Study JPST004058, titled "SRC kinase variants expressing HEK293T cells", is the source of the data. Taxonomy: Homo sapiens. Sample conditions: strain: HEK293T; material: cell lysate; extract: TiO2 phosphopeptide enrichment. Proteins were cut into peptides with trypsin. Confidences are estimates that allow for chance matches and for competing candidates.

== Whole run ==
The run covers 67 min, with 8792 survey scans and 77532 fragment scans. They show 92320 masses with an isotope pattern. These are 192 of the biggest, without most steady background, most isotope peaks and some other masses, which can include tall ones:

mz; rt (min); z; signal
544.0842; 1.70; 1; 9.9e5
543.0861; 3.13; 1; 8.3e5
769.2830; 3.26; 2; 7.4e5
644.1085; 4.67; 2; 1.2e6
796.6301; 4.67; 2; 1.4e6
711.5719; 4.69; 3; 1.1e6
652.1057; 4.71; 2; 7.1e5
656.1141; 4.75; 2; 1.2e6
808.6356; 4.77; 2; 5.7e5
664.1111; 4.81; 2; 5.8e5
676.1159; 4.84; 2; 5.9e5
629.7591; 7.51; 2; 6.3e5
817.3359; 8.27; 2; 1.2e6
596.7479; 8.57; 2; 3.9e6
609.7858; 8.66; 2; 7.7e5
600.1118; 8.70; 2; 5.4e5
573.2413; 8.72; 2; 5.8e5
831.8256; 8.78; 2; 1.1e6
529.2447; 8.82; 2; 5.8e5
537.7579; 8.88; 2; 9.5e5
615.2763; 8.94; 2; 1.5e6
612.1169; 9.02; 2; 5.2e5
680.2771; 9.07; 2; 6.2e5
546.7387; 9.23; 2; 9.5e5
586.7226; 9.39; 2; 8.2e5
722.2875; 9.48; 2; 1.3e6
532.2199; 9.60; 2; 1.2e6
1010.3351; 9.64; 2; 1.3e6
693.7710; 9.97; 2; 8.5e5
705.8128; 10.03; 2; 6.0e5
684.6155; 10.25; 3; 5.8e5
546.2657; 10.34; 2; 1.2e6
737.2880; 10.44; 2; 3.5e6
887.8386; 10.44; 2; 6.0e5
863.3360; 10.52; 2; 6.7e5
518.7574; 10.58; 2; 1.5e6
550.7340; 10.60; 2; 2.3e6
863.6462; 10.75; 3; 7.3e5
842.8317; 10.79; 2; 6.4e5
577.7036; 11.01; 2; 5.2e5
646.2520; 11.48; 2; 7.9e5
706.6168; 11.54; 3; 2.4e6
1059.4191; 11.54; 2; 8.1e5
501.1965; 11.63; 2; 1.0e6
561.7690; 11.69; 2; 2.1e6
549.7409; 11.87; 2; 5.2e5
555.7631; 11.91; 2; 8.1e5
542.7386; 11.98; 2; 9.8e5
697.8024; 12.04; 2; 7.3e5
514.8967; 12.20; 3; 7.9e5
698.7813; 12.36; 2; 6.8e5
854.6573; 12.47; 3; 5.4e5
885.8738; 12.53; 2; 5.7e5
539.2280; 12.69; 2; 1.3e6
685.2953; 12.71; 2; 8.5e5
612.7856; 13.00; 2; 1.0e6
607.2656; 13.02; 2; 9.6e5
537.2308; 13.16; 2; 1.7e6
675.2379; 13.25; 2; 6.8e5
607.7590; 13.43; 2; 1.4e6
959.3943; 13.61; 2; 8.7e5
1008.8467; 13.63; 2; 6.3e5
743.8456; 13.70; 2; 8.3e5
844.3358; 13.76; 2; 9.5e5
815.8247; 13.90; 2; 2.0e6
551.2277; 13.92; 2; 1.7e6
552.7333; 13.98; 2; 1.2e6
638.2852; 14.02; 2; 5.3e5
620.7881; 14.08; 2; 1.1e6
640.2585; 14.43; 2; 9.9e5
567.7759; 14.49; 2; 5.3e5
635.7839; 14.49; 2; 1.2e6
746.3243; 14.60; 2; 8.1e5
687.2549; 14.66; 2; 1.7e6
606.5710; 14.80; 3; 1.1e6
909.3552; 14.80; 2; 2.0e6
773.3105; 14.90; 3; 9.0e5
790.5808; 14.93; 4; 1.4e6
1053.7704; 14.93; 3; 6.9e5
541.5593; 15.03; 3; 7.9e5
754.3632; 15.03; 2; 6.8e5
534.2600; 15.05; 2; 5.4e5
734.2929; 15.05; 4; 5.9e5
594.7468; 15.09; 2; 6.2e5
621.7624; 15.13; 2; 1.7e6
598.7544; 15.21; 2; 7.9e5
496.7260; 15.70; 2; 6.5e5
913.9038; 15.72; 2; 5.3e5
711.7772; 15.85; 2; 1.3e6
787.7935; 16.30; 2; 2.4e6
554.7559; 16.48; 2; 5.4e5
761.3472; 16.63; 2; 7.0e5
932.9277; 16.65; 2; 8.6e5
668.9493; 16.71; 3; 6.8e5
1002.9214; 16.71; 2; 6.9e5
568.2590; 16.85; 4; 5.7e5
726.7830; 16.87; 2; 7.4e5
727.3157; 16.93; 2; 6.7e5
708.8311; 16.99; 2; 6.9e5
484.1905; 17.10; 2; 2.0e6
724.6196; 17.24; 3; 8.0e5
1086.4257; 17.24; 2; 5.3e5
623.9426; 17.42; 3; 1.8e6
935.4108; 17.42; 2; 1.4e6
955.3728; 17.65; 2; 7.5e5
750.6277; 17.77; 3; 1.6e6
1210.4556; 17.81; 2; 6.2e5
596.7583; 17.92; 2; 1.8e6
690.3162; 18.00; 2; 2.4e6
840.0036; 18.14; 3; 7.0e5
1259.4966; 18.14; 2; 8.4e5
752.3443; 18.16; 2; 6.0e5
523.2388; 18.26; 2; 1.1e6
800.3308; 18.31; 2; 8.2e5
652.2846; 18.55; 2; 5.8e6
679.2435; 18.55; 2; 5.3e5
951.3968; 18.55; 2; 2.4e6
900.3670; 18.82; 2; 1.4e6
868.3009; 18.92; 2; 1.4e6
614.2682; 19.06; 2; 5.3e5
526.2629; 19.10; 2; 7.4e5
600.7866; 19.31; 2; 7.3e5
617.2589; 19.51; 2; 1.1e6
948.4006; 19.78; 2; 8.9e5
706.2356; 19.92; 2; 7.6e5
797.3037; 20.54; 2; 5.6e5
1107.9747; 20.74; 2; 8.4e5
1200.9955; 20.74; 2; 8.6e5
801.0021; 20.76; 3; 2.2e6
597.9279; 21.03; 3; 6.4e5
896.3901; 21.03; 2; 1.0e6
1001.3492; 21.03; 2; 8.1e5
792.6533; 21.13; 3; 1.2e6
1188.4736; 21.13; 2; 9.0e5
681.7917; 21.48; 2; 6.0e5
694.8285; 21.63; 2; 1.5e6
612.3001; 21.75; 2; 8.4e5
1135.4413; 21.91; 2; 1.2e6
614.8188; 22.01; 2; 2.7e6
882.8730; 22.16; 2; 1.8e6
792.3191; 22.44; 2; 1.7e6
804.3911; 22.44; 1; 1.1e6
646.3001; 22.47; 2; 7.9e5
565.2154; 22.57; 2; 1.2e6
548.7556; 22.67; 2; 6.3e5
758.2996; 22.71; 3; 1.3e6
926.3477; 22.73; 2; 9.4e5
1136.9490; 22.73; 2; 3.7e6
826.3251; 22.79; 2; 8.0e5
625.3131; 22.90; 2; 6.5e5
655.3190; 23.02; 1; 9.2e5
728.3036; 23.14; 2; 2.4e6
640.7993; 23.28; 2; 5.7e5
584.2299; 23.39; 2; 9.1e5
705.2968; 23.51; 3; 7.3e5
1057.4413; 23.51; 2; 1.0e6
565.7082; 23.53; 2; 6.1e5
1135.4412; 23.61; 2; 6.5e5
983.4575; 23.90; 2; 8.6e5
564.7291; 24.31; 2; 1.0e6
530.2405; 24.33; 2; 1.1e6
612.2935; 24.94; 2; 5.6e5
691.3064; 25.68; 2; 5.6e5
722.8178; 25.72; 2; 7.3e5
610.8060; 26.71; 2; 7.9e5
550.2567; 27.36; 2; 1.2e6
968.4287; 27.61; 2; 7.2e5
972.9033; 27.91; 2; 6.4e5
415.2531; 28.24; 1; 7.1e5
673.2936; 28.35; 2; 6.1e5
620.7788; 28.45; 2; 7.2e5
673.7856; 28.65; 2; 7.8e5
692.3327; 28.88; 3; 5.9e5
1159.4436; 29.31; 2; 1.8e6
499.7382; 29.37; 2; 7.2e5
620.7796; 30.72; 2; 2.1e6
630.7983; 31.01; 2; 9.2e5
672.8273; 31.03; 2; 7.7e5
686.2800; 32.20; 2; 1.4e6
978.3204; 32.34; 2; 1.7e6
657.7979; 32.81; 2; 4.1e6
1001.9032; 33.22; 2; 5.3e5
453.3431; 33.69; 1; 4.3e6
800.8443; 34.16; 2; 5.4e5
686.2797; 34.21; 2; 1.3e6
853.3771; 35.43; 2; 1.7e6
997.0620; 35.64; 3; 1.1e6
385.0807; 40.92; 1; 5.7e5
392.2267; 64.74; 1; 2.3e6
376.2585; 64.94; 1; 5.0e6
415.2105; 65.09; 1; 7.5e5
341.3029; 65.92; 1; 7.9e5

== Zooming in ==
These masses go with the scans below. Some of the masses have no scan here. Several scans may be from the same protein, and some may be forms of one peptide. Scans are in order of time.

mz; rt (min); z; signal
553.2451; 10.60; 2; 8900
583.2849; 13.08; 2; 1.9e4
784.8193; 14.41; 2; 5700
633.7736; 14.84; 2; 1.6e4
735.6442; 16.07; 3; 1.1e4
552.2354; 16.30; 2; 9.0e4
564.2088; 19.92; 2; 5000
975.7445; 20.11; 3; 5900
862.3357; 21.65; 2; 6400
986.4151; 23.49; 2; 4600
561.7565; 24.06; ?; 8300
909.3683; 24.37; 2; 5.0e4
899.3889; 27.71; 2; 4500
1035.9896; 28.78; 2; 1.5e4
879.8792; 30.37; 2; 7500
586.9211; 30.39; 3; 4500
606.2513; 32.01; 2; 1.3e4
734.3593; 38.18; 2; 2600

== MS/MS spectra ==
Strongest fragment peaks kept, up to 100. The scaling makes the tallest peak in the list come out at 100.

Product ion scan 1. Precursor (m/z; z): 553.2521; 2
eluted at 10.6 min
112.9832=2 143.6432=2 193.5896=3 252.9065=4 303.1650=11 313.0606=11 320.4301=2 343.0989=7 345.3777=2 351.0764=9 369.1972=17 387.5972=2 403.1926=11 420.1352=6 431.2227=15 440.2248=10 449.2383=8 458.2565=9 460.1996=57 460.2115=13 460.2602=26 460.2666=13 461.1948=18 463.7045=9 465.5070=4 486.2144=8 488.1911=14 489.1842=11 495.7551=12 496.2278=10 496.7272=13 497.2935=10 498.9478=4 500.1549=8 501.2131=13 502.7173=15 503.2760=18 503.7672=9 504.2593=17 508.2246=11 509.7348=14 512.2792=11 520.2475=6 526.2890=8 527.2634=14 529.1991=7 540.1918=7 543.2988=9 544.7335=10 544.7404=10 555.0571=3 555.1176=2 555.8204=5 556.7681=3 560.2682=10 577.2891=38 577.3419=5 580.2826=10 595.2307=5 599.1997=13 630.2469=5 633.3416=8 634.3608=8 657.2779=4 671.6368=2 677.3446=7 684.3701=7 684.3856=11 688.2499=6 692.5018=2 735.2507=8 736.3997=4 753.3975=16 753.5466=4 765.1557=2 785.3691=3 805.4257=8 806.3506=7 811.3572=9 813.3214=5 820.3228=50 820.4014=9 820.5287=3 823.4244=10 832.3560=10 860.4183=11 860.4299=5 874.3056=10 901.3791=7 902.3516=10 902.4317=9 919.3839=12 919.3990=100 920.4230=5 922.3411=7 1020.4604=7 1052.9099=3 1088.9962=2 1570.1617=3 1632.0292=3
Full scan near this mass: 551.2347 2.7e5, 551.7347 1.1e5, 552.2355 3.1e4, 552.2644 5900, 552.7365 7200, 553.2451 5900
Annotation: 449.2383 y4 | 577.2891 y5 +Q | 820.3228 y6 +Y[Phospho] | 919.3990 y7 +V | 460.1996 y7^2+ | 509.7348 y8^2+ +V | 529.1991 b4 | 303.1650 y3-H2O | 431.2227 y4-H2O | 560.2682 y5-NH3 | 901.3791 y7-H2O | 902.3516 y7-NH3 | 501.2131 y8-NH3^2+ | 504.2593 prec-H3PO4^2+ | 544.7335 prec-NH3^2+ | 500.1549 internal Y[Phospho]QQ
Match: SVVY[Phospho]QQSSK, probability 95%

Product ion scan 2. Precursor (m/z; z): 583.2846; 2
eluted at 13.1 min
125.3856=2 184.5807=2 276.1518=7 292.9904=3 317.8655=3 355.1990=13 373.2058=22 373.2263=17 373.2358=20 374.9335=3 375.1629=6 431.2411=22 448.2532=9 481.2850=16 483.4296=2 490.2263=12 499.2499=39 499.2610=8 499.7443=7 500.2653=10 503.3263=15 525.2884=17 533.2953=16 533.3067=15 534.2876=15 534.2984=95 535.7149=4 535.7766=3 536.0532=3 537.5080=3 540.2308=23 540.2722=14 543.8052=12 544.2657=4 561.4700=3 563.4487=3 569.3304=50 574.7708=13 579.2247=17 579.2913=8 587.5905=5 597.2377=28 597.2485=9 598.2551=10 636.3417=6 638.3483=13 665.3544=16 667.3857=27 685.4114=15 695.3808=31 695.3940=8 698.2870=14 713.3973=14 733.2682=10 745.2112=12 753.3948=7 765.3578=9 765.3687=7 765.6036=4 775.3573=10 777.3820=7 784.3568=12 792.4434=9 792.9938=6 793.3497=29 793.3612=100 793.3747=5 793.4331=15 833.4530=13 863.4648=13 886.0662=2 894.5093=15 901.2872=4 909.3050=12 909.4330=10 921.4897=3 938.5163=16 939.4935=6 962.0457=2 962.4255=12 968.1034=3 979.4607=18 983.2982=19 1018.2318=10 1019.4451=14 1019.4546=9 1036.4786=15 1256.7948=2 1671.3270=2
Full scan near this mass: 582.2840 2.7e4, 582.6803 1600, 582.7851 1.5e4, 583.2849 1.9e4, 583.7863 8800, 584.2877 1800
Annotation: 276.1518 y2 +EK | 373.2058 y3 +P | 569.3304 y5 +PV | 979.4607 y8 +SRS[Phospho] | 490.2263 y8^2+ | 597.2377 b5 | 793.3612 b7 +PV | 1019.4546 b9 +PE | 355.1990 y3-H2O | 638.3483 y6-H3PO4 | 962.4255 y8-NH3 | 499.2610 b5-H3PO4 | 579.2247 b5-H2O | 695.3808 b7-H3PO4 | 775.3573 b7-H2O | 792.4434 b8-H3PO4 | 921.4897 b9-H3PO4 | 765.3687 a7 | 534.2984 prec-H3PO4^2+ | 574.7708 prec-NH3^2+
Match: SVSRS[Phospho]PVPEK, probability 90%; or SVS[Phospho]RSPVPEK, probability 5%

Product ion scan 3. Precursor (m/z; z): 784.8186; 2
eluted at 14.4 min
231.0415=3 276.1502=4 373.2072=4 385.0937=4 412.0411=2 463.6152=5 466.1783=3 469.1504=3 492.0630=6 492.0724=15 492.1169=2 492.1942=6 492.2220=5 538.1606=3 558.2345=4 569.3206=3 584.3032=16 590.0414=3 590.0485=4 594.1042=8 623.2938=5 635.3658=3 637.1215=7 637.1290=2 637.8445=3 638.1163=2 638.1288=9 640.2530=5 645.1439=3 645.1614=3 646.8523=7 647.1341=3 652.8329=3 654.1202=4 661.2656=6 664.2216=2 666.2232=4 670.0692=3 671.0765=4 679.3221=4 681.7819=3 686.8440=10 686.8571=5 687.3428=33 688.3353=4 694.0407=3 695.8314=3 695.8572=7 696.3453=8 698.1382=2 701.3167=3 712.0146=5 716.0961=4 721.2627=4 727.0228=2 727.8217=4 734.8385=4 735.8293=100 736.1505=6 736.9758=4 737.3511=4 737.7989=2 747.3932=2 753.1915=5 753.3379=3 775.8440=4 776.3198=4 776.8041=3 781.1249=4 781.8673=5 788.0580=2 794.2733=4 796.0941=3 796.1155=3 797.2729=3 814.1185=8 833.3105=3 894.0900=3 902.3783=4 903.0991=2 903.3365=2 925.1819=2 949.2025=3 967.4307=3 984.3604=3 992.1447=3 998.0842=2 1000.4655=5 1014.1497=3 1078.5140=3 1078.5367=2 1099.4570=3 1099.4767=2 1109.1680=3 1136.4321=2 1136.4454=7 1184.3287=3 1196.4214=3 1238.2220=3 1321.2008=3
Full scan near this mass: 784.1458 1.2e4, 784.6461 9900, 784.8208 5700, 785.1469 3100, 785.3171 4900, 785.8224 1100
Annotation: 276.1502 y2 +EK | 373.2072 y3 +P | 569.3206 y5 +PV | 1078.5367 y9 | 701.3167 y11^2+ +RS[Phospho] | 833.3105 b6 | 1196.4214 b9 +S[Phospho]PV | 492.1942 b4-H3PO4 | 735.8293 prec-H3PO4^2+
Match: S[Phospho]RS[Phospho]VSRS[Phospho]PVPEK, probability 50%; or S[Phospho]RS[Phospho]VS[Phospho]RSPVPEK, probability 5%; or S[Phospho]RSVS[Phospho]RS[Phospho]PVPEK, probability 5%

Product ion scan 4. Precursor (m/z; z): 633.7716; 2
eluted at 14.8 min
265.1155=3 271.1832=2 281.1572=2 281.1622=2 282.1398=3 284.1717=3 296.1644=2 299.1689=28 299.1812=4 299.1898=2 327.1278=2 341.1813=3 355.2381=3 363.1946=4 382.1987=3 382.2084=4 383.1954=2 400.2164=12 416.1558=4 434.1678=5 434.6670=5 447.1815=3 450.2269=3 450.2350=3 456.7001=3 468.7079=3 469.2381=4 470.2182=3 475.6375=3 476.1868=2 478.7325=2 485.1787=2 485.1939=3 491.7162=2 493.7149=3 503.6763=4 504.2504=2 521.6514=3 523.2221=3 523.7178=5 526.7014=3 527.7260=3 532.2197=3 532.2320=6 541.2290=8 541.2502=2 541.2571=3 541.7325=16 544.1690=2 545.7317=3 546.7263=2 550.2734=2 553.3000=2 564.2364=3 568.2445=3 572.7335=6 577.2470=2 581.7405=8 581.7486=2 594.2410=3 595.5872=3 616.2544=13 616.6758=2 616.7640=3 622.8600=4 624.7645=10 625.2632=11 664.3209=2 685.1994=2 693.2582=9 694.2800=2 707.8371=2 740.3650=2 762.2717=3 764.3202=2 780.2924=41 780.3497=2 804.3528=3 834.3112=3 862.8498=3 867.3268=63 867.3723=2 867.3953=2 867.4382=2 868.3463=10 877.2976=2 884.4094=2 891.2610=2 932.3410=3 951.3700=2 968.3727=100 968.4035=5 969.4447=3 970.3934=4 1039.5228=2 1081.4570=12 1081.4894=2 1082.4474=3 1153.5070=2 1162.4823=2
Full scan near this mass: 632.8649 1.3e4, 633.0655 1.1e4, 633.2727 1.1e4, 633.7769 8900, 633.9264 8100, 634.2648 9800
Annotation: 363.1946 y3 +STR | 450.2269 y4 +S | 693.2582 y5 +Y[Phospho] | 780.2924 y6 +S | 867.3268 y7 +S | 434.1678 y7^2+ | 968.3727 y8 +T | 1081.4570 y9 +I | 541.2290 y9^2+ | 299.1689 b3 +NAI | 400.2164 b4 +T | 762.2717 y6-H2O | 532.2320 y9-H2O^2+ | 568.2445 y10-NH3^2+ | 281.1622 b3-H2O | 282.1398 b3-NH3 | 382.2084 b4-H2O | 383.1954 b4-NH3 | 469.2381 b5-H2O | 470.2182 b5-NH3 | 624.7645 prec-H2O^2+ | 625.2632 prec-NH3^2+
Match: NAITSSY[Phospho]SSTR, probability 99%

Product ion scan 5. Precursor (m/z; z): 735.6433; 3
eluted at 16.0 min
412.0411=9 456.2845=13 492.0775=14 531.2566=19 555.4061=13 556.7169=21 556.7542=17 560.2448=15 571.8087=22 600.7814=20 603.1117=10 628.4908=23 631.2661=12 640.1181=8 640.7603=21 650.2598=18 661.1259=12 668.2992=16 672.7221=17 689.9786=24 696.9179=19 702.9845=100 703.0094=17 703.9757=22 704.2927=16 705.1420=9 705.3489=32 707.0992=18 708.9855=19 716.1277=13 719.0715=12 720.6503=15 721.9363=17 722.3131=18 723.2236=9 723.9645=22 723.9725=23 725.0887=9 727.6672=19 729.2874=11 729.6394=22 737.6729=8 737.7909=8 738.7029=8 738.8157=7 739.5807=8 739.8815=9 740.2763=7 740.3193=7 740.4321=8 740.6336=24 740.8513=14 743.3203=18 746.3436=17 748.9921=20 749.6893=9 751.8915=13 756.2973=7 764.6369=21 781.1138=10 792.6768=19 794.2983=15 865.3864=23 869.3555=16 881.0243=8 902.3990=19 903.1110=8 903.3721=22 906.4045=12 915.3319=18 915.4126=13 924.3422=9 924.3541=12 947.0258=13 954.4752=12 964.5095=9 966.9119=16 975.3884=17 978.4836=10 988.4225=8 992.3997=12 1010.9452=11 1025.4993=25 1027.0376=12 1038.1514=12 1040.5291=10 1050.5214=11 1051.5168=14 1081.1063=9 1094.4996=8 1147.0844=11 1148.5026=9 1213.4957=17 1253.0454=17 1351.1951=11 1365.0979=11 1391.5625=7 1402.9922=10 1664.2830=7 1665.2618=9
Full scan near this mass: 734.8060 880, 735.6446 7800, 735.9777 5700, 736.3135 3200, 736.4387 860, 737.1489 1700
Annotation: 705.3489 y7 | 560.2448 b5 | 556.7169 b10^2+ | 794.2983 b15^2+ | 600.7814 b12-H3PO4^2+ | 640.7603 b12-H2O^2+ | 915.3319 b18-NH3^2+ | 966.9119 b20-H3PO4^2+ | 702.9845 prec-H3PO4^3+ | 729.6394 prec-H2O^3+
Match: NSSRDS[Phospho]GRGDSVSDSGSDALR, probability 45%; or NSSRDSGRGDS[Phospho]VSDSGSDALR, probability 15%; or NSSRDSGRGDSVS[Phospho]DSGSDALR, probability 15%

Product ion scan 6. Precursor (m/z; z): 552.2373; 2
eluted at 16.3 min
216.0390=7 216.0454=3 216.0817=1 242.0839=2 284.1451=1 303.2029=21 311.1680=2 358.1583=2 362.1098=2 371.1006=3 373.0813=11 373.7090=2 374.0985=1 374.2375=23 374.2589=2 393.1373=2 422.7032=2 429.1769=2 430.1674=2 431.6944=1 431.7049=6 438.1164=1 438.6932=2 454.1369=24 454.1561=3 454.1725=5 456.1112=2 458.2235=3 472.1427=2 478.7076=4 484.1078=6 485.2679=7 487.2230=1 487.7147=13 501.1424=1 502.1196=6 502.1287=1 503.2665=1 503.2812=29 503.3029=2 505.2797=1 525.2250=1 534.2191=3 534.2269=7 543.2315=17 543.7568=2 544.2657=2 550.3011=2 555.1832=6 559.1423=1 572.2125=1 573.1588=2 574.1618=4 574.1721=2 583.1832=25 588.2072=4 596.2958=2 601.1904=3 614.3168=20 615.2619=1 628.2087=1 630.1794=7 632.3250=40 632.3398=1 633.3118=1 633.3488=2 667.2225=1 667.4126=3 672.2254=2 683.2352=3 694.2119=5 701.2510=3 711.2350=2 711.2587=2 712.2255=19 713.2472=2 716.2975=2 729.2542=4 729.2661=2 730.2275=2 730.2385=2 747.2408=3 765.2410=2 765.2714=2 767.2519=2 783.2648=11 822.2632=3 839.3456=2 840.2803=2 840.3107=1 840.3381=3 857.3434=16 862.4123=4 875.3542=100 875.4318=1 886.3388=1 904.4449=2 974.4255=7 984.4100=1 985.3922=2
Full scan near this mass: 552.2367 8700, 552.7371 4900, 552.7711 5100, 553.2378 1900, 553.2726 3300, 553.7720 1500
Annotation: 303.2029 y3 +GVK | 374.2375 y4 +A | 503.2812 y5 +E | 632.3250 y6 +E | 875.3542 y7 +Y[Phospho] | 974.4255 y8 +V | 487.7147 y8^2+ | 472.1427 b3 +EVY[Phospho] | 601.1904 b4 +E | 730.2385 b5 +E | 485.2679 y5-H2O | 614.3168 y6-H2O | 857.3434 y7-H2O | 429.1769 y7-H2O^2+ | 478.7076 y8-H2O^2+ | 454.1369 b3-H2O | 583.1832 b4-H2O | 712.2255 b5-H2O | 783.2648 b6-H2O | 840.2803 b7-H2O | 543.2315 prec-H2O^2+ | 373.0813 internal Y[Phospho]E | 484.1078 internal Y[Phospho]EE-H2O | 502.1196 internal Y[Phospho]EE | 573.1588 internal Y[Phospho]EEA
Match: EVY[Phospho]EEAGVK, probability 99%

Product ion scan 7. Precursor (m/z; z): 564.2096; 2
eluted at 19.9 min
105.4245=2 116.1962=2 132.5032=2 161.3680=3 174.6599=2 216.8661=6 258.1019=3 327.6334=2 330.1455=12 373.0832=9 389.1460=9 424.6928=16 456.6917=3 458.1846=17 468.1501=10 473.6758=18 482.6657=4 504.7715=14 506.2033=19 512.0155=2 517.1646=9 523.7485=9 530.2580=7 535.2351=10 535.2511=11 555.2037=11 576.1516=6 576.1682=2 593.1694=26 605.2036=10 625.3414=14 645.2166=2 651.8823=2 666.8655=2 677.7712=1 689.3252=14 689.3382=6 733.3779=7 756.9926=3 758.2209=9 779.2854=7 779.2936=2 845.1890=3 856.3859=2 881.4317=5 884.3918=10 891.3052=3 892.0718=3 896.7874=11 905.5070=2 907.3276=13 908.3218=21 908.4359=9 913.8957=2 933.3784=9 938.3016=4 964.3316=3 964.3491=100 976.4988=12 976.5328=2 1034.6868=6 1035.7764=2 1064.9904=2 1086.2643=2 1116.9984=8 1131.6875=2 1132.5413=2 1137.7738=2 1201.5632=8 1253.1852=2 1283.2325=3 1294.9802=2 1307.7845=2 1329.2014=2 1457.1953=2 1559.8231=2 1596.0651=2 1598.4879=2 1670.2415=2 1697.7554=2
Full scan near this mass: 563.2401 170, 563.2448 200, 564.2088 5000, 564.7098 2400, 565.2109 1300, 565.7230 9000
Annotation: 535.2511 y4 | 907.3276 y6 +EY[Phospho] | 964.3491 y7 +G | 593.1694 b4 | 473.6758 y7-H2O^2+ | 555.2037 prec-H2O^2+ | 389.1460 internal IC[Carbamidomethyl]D
Match: YGEY[Phospho]IC[Carbamidomethyl]DK, probability 80%

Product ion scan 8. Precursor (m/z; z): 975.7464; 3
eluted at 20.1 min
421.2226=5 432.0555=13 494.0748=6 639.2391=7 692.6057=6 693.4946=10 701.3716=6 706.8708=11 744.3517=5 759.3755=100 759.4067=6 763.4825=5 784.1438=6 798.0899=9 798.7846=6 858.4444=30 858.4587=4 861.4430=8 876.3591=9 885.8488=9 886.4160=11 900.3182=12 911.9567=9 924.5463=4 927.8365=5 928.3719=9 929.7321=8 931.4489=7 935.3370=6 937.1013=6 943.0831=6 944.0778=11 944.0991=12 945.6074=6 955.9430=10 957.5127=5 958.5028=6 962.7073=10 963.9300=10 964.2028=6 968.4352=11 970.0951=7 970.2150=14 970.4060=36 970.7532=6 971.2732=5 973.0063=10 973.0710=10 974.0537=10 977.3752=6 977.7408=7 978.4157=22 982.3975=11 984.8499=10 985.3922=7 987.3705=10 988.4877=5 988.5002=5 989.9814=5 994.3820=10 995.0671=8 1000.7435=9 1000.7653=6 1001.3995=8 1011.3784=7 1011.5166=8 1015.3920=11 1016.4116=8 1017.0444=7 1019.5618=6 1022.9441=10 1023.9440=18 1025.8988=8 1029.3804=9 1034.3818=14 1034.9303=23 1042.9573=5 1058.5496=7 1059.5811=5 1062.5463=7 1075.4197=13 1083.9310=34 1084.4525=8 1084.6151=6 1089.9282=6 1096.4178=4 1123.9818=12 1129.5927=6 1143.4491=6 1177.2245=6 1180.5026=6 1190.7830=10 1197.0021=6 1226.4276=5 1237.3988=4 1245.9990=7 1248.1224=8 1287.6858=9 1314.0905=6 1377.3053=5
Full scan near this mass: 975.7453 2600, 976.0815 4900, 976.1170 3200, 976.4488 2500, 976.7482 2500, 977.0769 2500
Annotation: 759.3755 y7 | 858.4444 y8 +V | 957.5127 y9 +V | 1058.5496 y10 +T | 1129.5927 y11 +A | 432.0555 b3 +S[Phospho]PS[Phospho] | 984.8499 b19^2+ | 1034.3818 b20^2+ +V | 1083.9310 b21^2+ +V | 985.3922 b20-H3PO4^2+ | 1025.8988 b20-NH3^2+ | 1034.9303 b21-H3PO4^2+ | 1075.4197 b21-NH3^2+ | 943.0831 prec-H3PO4^3+
Match: S[Phospho]PS[Phospho]PGPNHTSNSSNASNATVVPQNSSAR, probability 30%; or S[Phospho]PSPGPNHTSNSSNAS[Phospho]NATVVPQNSSAR, probability 10%; or SPS[Phospho]PGPNHTSNSSNAS[Phospho]NATVVPQNSSAR, probability 5%

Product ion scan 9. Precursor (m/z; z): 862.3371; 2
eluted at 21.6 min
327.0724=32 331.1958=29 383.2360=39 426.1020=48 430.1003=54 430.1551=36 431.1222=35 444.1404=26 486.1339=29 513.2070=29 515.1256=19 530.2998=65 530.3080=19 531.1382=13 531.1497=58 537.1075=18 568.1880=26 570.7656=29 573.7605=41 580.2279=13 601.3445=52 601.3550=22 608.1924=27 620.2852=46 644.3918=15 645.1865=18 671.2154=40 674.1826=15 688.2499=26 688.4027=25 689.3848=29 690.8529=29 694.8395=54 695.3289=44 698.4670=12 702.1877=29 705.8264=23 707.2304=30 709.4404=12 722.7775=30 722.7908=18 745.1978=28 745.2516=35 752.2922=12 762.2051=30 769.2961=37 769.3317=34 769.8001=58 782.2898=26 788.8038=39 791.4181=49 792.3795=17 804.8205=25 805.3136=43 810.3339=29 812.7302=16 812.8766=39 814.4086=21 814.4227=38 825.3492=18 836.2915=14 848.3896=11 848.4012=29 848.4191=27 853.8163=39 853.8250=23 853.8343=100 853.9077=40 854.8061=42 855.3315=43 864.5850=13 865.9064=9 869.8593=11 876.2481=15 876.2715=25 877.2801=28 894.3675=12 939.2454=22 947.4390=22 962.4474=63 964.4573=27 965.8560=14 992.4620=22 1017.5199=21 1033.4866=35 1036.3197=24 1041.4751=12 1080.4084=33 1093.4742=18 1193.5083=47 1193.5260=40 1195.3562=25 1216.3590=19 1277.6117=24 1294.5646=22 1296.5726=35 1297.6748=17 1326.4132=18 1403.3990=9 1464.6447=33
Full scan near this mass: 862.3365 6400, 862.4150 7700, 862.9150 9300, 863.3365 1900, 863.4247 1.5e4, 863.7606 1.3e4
Annotation: 383.2360 y3 +VHK | 530.3080 y4 +F | 601.3445 y5 +A | 848.4012 y7 +C[Carbamidomethyl]S | 962.4474 y8 +N | 1033.4866 y9 +A | 1193.5260 y10 +C[Carbamidomethyl] | 1294.5646 y11 +T | 769.2961 y12^2+ +Y[Phospho] | 804.8205 y13^2+ +A | 430.1003 b3 +DAY[Phospho] | 531.1497 b4 +T | 762.2051 b6 +C[Carbamidomethyl]A | 876.2481 b7 +N | 853.8163 prec-NH3^2+ | 769.8001 y12^2+ iso1
Match: DAY[Phospho]TC[Carbamidomethyl]ANC[Carbamidomethyl]SAFVHK, probability 99%

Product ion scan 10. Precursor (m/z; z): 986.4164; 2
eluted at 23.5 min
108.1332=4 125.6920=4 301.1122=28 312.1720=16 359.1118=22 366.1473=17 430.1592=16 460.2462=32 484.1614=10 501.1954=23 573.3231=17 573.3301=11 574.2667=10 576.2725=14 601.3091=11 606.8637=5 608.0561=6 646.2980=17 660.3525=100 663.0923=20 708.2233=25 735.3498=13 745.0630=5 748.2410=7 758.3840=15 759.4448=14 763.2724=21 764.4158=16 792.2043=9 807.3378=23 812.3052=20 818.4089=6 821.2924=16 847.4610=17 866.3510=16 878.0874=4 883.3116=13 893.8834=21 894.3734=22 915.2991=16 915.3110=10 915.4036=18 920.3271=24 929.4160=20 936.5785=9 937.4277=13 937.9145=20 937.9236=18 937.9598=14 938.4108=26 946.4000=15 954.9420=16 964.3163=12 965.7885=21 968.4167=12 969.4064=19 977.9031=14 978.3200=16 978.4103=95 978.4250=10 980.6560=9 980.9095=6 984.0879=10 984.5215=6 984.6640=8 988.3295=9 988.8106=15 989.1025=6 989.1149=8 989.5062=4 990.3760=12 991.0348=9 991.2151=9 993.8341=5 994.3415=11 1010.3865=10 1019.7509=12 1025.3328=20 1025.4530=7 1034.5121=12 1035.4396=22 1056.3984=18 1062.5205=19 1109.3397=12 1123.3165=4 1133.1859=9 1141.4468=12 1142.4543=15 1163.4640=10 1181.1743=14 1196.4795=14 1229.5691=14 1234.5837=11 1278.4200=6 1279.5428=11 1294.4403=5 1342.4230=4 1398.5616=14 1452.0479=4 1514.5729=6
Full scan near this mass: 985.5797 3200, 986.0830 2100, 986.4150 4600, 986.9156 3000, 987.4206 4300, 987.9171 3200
Annotation: 460.2462 y4 | 573.3231 y5 +L | 660.3525 y6 +S | 1062.5205 y10 | 893.8834 y16^2+ | 301.1122 b3 +AND | 430.1592 b4 +E | 501.1954 b5 +A | 1025.3328 b9 | 484.1614 b5-NH3 | 812.3052 b8-H3PO4 | 1109.3397 b10-NH3 | 1294.4403 b12-H2O | 937.4277 prec-H3PO4^2+ | 977.9031 prec-NH3^2+ | 937.9236 prec-H3PO4^2+ iso1
Match: ANDEANQS[Phospho]DTSVSLSEPK, probability 80%; or ANDEANQSDT[Phospho]SVSLSEPK, probability 10%; or ANDEANQSDTS[Phospho]VSLSEPK, probability 5%

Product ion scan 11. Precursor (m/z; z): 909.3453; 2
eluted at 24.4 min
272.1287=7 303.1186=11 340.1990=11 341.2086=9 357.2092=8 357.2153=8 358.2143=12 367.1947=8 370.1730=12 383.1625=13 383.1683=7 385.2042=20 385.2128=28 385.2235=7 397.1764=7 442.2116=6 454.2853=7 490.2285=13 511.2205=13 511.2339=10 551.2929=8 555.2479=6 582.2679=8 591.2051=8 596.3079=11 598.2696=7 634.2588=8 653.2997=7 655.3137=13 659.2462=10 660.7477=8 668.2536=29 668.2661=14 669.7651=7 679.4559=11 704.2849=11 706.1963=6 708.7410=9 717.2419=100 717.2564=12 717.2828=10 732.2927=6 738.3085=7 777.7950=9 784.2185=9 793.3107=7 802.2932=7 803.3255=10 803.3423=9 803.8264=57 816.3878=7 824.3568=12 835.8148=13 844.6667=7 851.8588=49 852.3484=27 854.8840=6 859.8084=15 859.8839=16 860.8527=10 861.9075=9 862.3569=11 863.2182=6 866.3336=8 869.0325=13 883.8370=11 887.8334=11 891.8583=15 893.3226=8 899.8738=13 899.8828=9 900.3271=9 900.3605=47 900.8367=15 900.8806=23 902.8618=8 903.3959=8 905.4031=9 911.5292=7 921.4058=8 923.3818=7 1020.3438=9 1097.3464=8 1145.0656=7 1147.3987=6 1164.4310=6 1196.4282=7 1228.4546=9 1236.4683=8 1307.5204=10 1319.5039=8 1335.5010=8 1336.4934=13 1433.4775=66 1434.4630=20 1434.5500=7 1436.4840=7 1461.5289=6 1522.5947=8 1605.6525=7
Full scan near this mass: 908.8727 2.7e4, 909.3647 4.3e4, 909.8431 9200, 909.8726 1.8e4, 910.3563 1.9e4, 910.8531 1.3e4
Annotation: 738.3085 y6 | 1433.4775 y12 | 717.2419 y12^2+ | 802.2932 y14^2+ +GI | 859.8084 y15^2+ +D | 272.1287 b3 +VDG | 385.2042 b4 +I | 596.3079 b6 +PN | 1335.5010 y12-H3PO4 | 668.2536 y12-H3PO4^2+ | 708.7410 y12-NH3^2+ | 367.1947 b4-H2O | 357.2153 a4 | 900.3271 prec-H2O^2+ | 900.8367 prec-NH3^2+
Match: VDGIPNDS[Phospho]SDSEMEDK, probability 45%; or VDGIPNDSS[Phospho]DSEMEDK, probability 35%; or VDGIPNDSSDS[Phospho]EMEDK, probability 10%

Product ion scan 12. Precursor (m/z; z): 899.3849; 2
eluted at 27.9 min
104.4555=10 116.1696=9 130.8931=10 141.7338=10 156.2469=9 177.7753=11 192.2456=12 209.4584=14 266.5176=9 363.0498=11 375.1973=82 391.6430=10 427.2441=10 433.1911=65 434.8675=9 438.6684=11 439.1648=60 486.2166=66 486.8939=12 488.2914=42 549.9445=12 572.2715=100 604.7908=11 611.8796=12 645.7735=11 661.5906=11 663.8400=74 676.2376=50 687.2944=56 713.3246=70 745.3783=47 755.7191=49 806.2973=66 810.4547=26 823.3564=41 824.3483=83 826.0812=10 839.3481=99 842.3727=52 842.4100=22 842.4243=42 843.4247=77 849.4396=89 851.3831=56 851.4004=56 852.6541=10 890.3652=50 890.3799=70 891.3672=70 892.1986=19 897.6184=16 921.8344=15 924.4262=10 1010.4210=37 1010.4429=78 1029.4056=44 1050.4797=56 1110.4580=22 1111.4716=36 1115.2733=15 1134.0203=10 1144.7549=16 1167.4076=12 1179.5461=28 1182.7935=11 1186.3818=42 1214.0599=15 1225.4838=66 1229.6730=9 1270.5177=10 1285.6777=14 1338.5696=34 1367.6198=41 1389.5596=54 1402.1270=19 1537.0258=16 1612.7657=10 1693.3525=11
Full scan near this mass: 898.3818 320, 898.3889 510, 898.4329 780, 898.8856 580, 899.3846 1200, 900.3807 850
Annotation: 375.1973 y4 | 488.2914 y5 +L | 745.3783 y7 +PC[Carbamidomethyl] | 842.4243 y8 +P | 1110.4580 y10 +TS[Phospho] | 1225.4838 y11 +D | 1338.5696 y12 +L | 572.2715 b5 | 687.2944 b6 +D | 890.3652 prec-NH3^2+ | 843.4247 y8 iso1
Match: ENSQLDTS[Phospho]PPC[Carbamidomethyl]LGGNK picked at isotope +1, probability 50%; or ENSQLDT[Phospho]SPPC[Carbamidomethyl]LGGNK picked at isotope +1, probability 5%

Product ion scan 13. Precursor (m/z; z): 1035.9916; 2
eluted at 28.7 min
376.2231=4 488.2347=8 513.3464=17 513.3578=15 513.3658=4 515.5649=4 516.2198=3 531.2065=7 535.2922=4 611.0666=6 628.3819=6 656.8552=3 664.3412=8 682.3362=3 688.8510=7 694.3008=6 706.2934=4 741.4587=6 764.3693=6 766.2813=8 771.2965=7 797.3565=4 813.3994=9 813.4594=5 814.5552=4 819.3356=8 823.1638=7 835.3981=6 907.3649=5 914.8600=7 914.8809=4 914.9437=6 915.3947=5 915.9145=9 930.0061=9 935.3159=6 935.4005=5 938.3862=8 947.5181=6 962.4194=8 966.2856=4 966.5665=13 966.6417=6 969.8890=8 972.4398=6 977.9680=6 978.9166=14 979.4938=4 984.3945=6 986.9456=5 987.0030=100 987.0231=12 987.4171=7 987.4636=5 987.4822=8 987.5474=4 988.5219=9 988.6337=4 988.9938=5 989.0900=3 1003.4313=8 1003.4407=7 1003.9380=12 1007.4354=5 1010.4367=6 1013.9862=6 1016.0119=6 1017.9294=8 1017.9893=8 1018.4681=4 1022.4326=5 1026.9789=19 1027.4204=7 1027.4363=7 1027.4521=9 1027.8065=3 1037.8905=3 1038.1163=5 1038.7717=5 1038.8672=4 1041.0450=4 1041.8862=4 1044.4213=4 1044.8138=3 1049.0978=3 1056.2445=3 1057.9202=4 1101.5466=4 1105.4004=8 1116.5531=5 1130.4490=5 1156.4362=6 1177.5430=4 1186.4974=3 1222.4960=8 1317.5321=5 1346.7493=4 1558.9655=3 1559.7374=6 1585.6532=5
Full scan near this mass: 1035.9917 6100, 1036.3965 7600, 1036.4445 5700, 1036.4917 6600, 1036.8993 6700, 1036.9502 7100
Annotation: 513.3464 y4 | 741.4587 y6 +LD | 966.5665 y8 +PQ | 688.8510 y11^2+ +RSS[Phospho] | 1105.4004 b9 | 771.2965 b13-NH3^2+ | 819.3356 b14-H2O^2+ | 987.0030 prec-H3PO4^2+ | 1026.9789 prec-H2O^2+
Match: TQLS[Phospho]QGRSS[Phospho]PQLDPLRK, probability 45%; or T[Phospho]QLSQGRSS[Phospho]PQLDPLRK, probability 30%; or TQLSQGRS[Phospho]S[Phospho]PQLDPLRK, probability 5%

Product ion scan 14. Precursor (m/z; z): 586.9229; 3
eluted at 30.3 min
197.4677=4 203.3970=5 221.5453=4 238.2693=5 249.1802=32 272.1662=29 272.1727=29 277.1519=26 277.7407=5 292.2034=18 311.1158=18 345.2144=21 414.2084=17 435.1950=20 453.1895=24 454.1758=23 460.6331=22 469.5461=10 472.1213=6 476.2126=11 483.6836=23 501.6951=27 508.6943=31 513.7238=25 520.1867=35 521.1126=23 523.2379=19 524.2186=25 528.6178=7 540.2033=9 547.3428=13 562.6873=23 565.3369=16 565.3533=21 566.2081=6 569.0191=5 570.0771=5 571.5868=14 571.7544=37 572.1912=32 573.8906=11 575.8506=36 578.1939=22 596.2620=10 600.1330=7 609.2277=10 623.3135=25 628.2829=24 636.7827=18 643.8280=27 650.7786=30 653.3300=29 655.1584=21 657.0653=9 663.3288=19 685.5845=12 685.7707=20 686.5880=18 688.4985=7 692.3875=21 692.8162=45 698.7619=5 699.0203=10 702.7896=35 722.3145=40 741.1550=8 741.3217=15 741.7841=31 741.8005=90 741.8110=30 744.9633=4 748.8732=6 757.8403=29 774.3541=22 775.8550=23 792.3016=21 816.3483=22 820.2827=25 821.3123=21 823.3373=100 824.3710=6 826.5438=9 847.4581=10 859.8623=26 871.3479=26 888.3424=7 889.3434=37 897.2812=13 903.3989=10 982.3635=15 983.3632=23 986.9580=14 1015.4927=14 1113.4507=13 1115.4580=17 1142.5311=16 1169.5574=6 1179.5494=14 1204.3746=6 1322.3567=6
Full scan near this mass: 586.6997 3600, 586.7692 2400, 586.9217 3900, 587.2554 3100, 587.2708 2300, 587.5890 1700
Annotation: 272.1727 y2 +PR | 453.1895 y3 +T[Phospho] | 663.3288 y5 +PL | 741.8005 y12^2+ | 823.3373 y13^2+ +Y | 277.1519 b2 +IY | 565.3533 y5-H3PO4 | 571.7544 y10-H3PO4^2+ | 692.8162 y12-H3PO4^2+ | 774.3541 y13-H3PO4^2+
Match: IYLESEHGS[Phospho]PLT[Phospho]PR, probability 85%

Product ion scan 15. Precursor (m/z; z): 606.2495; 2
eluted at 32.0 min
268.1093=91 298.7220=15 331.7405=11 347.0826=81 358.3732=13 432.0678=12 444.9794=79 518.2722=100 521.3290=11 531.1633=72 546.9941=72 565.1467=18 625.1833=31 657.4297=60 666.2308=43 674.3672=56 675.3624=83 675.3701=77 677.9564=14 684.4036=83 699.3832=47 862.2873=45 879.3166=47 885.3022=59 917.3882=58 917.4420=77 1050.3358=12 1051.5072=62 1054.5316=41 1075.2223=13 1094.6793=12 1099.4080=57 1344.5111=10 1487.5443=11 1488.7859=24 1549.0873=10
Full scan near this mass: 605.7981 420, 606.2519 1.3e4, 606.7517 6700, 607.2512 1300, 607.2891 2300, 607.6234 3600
Annotation: 518.2722 y4 | 674.3672 y6 +GV | 917.3882 y7 +Y[Phospho] | 879.3166 b7 | 862.2873 b7-NH3
Match: YMY[Phospho]GVNAWK, probability 98%

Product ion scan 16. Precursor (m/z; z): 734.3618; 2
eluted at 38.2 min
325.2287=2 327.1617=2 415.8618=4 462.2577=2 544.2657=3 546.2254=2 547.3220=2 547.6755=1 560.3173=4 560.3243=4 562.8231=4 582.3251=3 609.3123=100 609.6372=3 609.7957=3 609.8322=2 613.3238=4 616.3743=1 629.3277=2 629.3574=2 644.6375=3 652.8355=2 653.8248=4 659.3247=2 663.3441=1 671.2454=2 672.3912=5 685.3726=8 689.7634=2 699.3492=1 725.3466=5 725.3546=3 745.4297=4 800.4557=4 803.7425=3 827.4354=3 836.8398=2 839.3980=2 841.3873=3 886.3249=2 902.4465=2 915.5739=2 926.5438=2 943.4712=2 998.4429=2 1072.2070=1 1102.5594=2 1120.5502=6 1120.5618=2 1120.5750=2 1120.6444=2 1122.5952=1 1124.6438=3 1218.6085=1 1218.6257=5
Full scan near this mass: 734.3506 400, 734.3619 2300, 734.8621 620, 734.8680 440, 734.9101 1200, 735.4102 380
Annotation: 462.2577 y4 | 672.3912 y6 +PL | 839.3980 y7 +S[Phospho] | 1120.5618 y10 +PAI | 609.3123 y11^2+ +P | 652.8355 y12^2+ +S | 629.3277 b6 | 1102.5594 y10-H2O | 560.3243 y11-H3PO4^2+ | 685.3726 prec-H3PO4^2+ | 725.3546 prec-H2O^2+
Match: YSPPAIS[Phospho]PLVSEK, probability 99%

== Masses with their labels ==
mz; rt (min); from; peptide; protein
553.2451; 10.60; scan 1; SVVY[Phospho]QQSSK; USP10
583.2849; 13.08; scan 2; SVSRS[Phospho]PVPEK (site uncertain); SRSF5
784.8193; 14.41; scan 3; S[Phospho]RS[Phospho]VSRS[Phospho]PVPEK (only a guess); SRSF5, if the peptide is right
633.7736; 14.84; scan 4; NAITSSY[Phospho]SSTR; POM121 (or a close relative)
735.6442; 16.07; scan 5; NSSRDS[Phospho]GRGDSVSDSGSDALR (only a guess); PDCD4, if the peptide is right
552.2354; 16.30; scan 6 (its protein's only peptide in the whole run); EVY[Phospho]EEAGVK; NUDT4 (or a close relative) (rests on one peptide)
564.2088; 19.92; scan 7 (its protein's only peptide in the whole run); YGEY[Phospho]IC[Carbamidomethyl]DK (uncertain); DDX59, if the peptide is right (rests on one peptide)
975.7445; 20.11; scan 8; S[Phospho]PS[Phospho]PGPNHTSNSSNASNATVVPQNSSAR (only a guess); WAC, if the peptide is right
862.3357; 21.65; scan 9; DAY[Phospho]TC[Carbamidomethyl]ANC[Carbamidomethyl]SAFVHK; AKAP13
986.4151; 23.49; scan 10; ANDEANQS[Phospho]DTSVSLSEPK (site uncertain); CEP43
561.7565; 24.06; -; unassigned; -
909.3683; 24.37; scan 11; VDGIPNDS[Phospho]SDSEMEDK (site uncertain); YTHDC2
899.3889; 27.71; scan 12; ENSQLDTS[Phospho]PPC[Carbamidomethyl]LGGNK picked at isotope +1 (uncertain); BOLA1, if the peptide is right
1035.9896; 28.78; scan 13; TQLS[Phospho]QGRSS[Phospho]PQLDPLRK (only a guess); LSM14A, if the peptide is right
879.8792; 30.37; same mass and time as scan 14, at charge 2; IYLESEHGS[Phospho]PLT[Phospho]PR; BCL11A
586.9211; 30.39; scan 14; IYLESEHGS[Phospho]PLT[Phospho]PR; BCL11A
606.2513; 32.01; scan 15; YMY[Phospho]GVNAWK; ZMYM4
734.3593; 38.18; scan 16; YSPPAIS[Phospho]PLVSEK; USP10

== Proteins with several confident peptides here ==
- Scans 1 and 16: 2 peptides of Ubiquitin carboxyl-terminal hydrolase 10 (USP10, Q14694). These scans cover residues 364-376 and 612-620 of its 798 residues.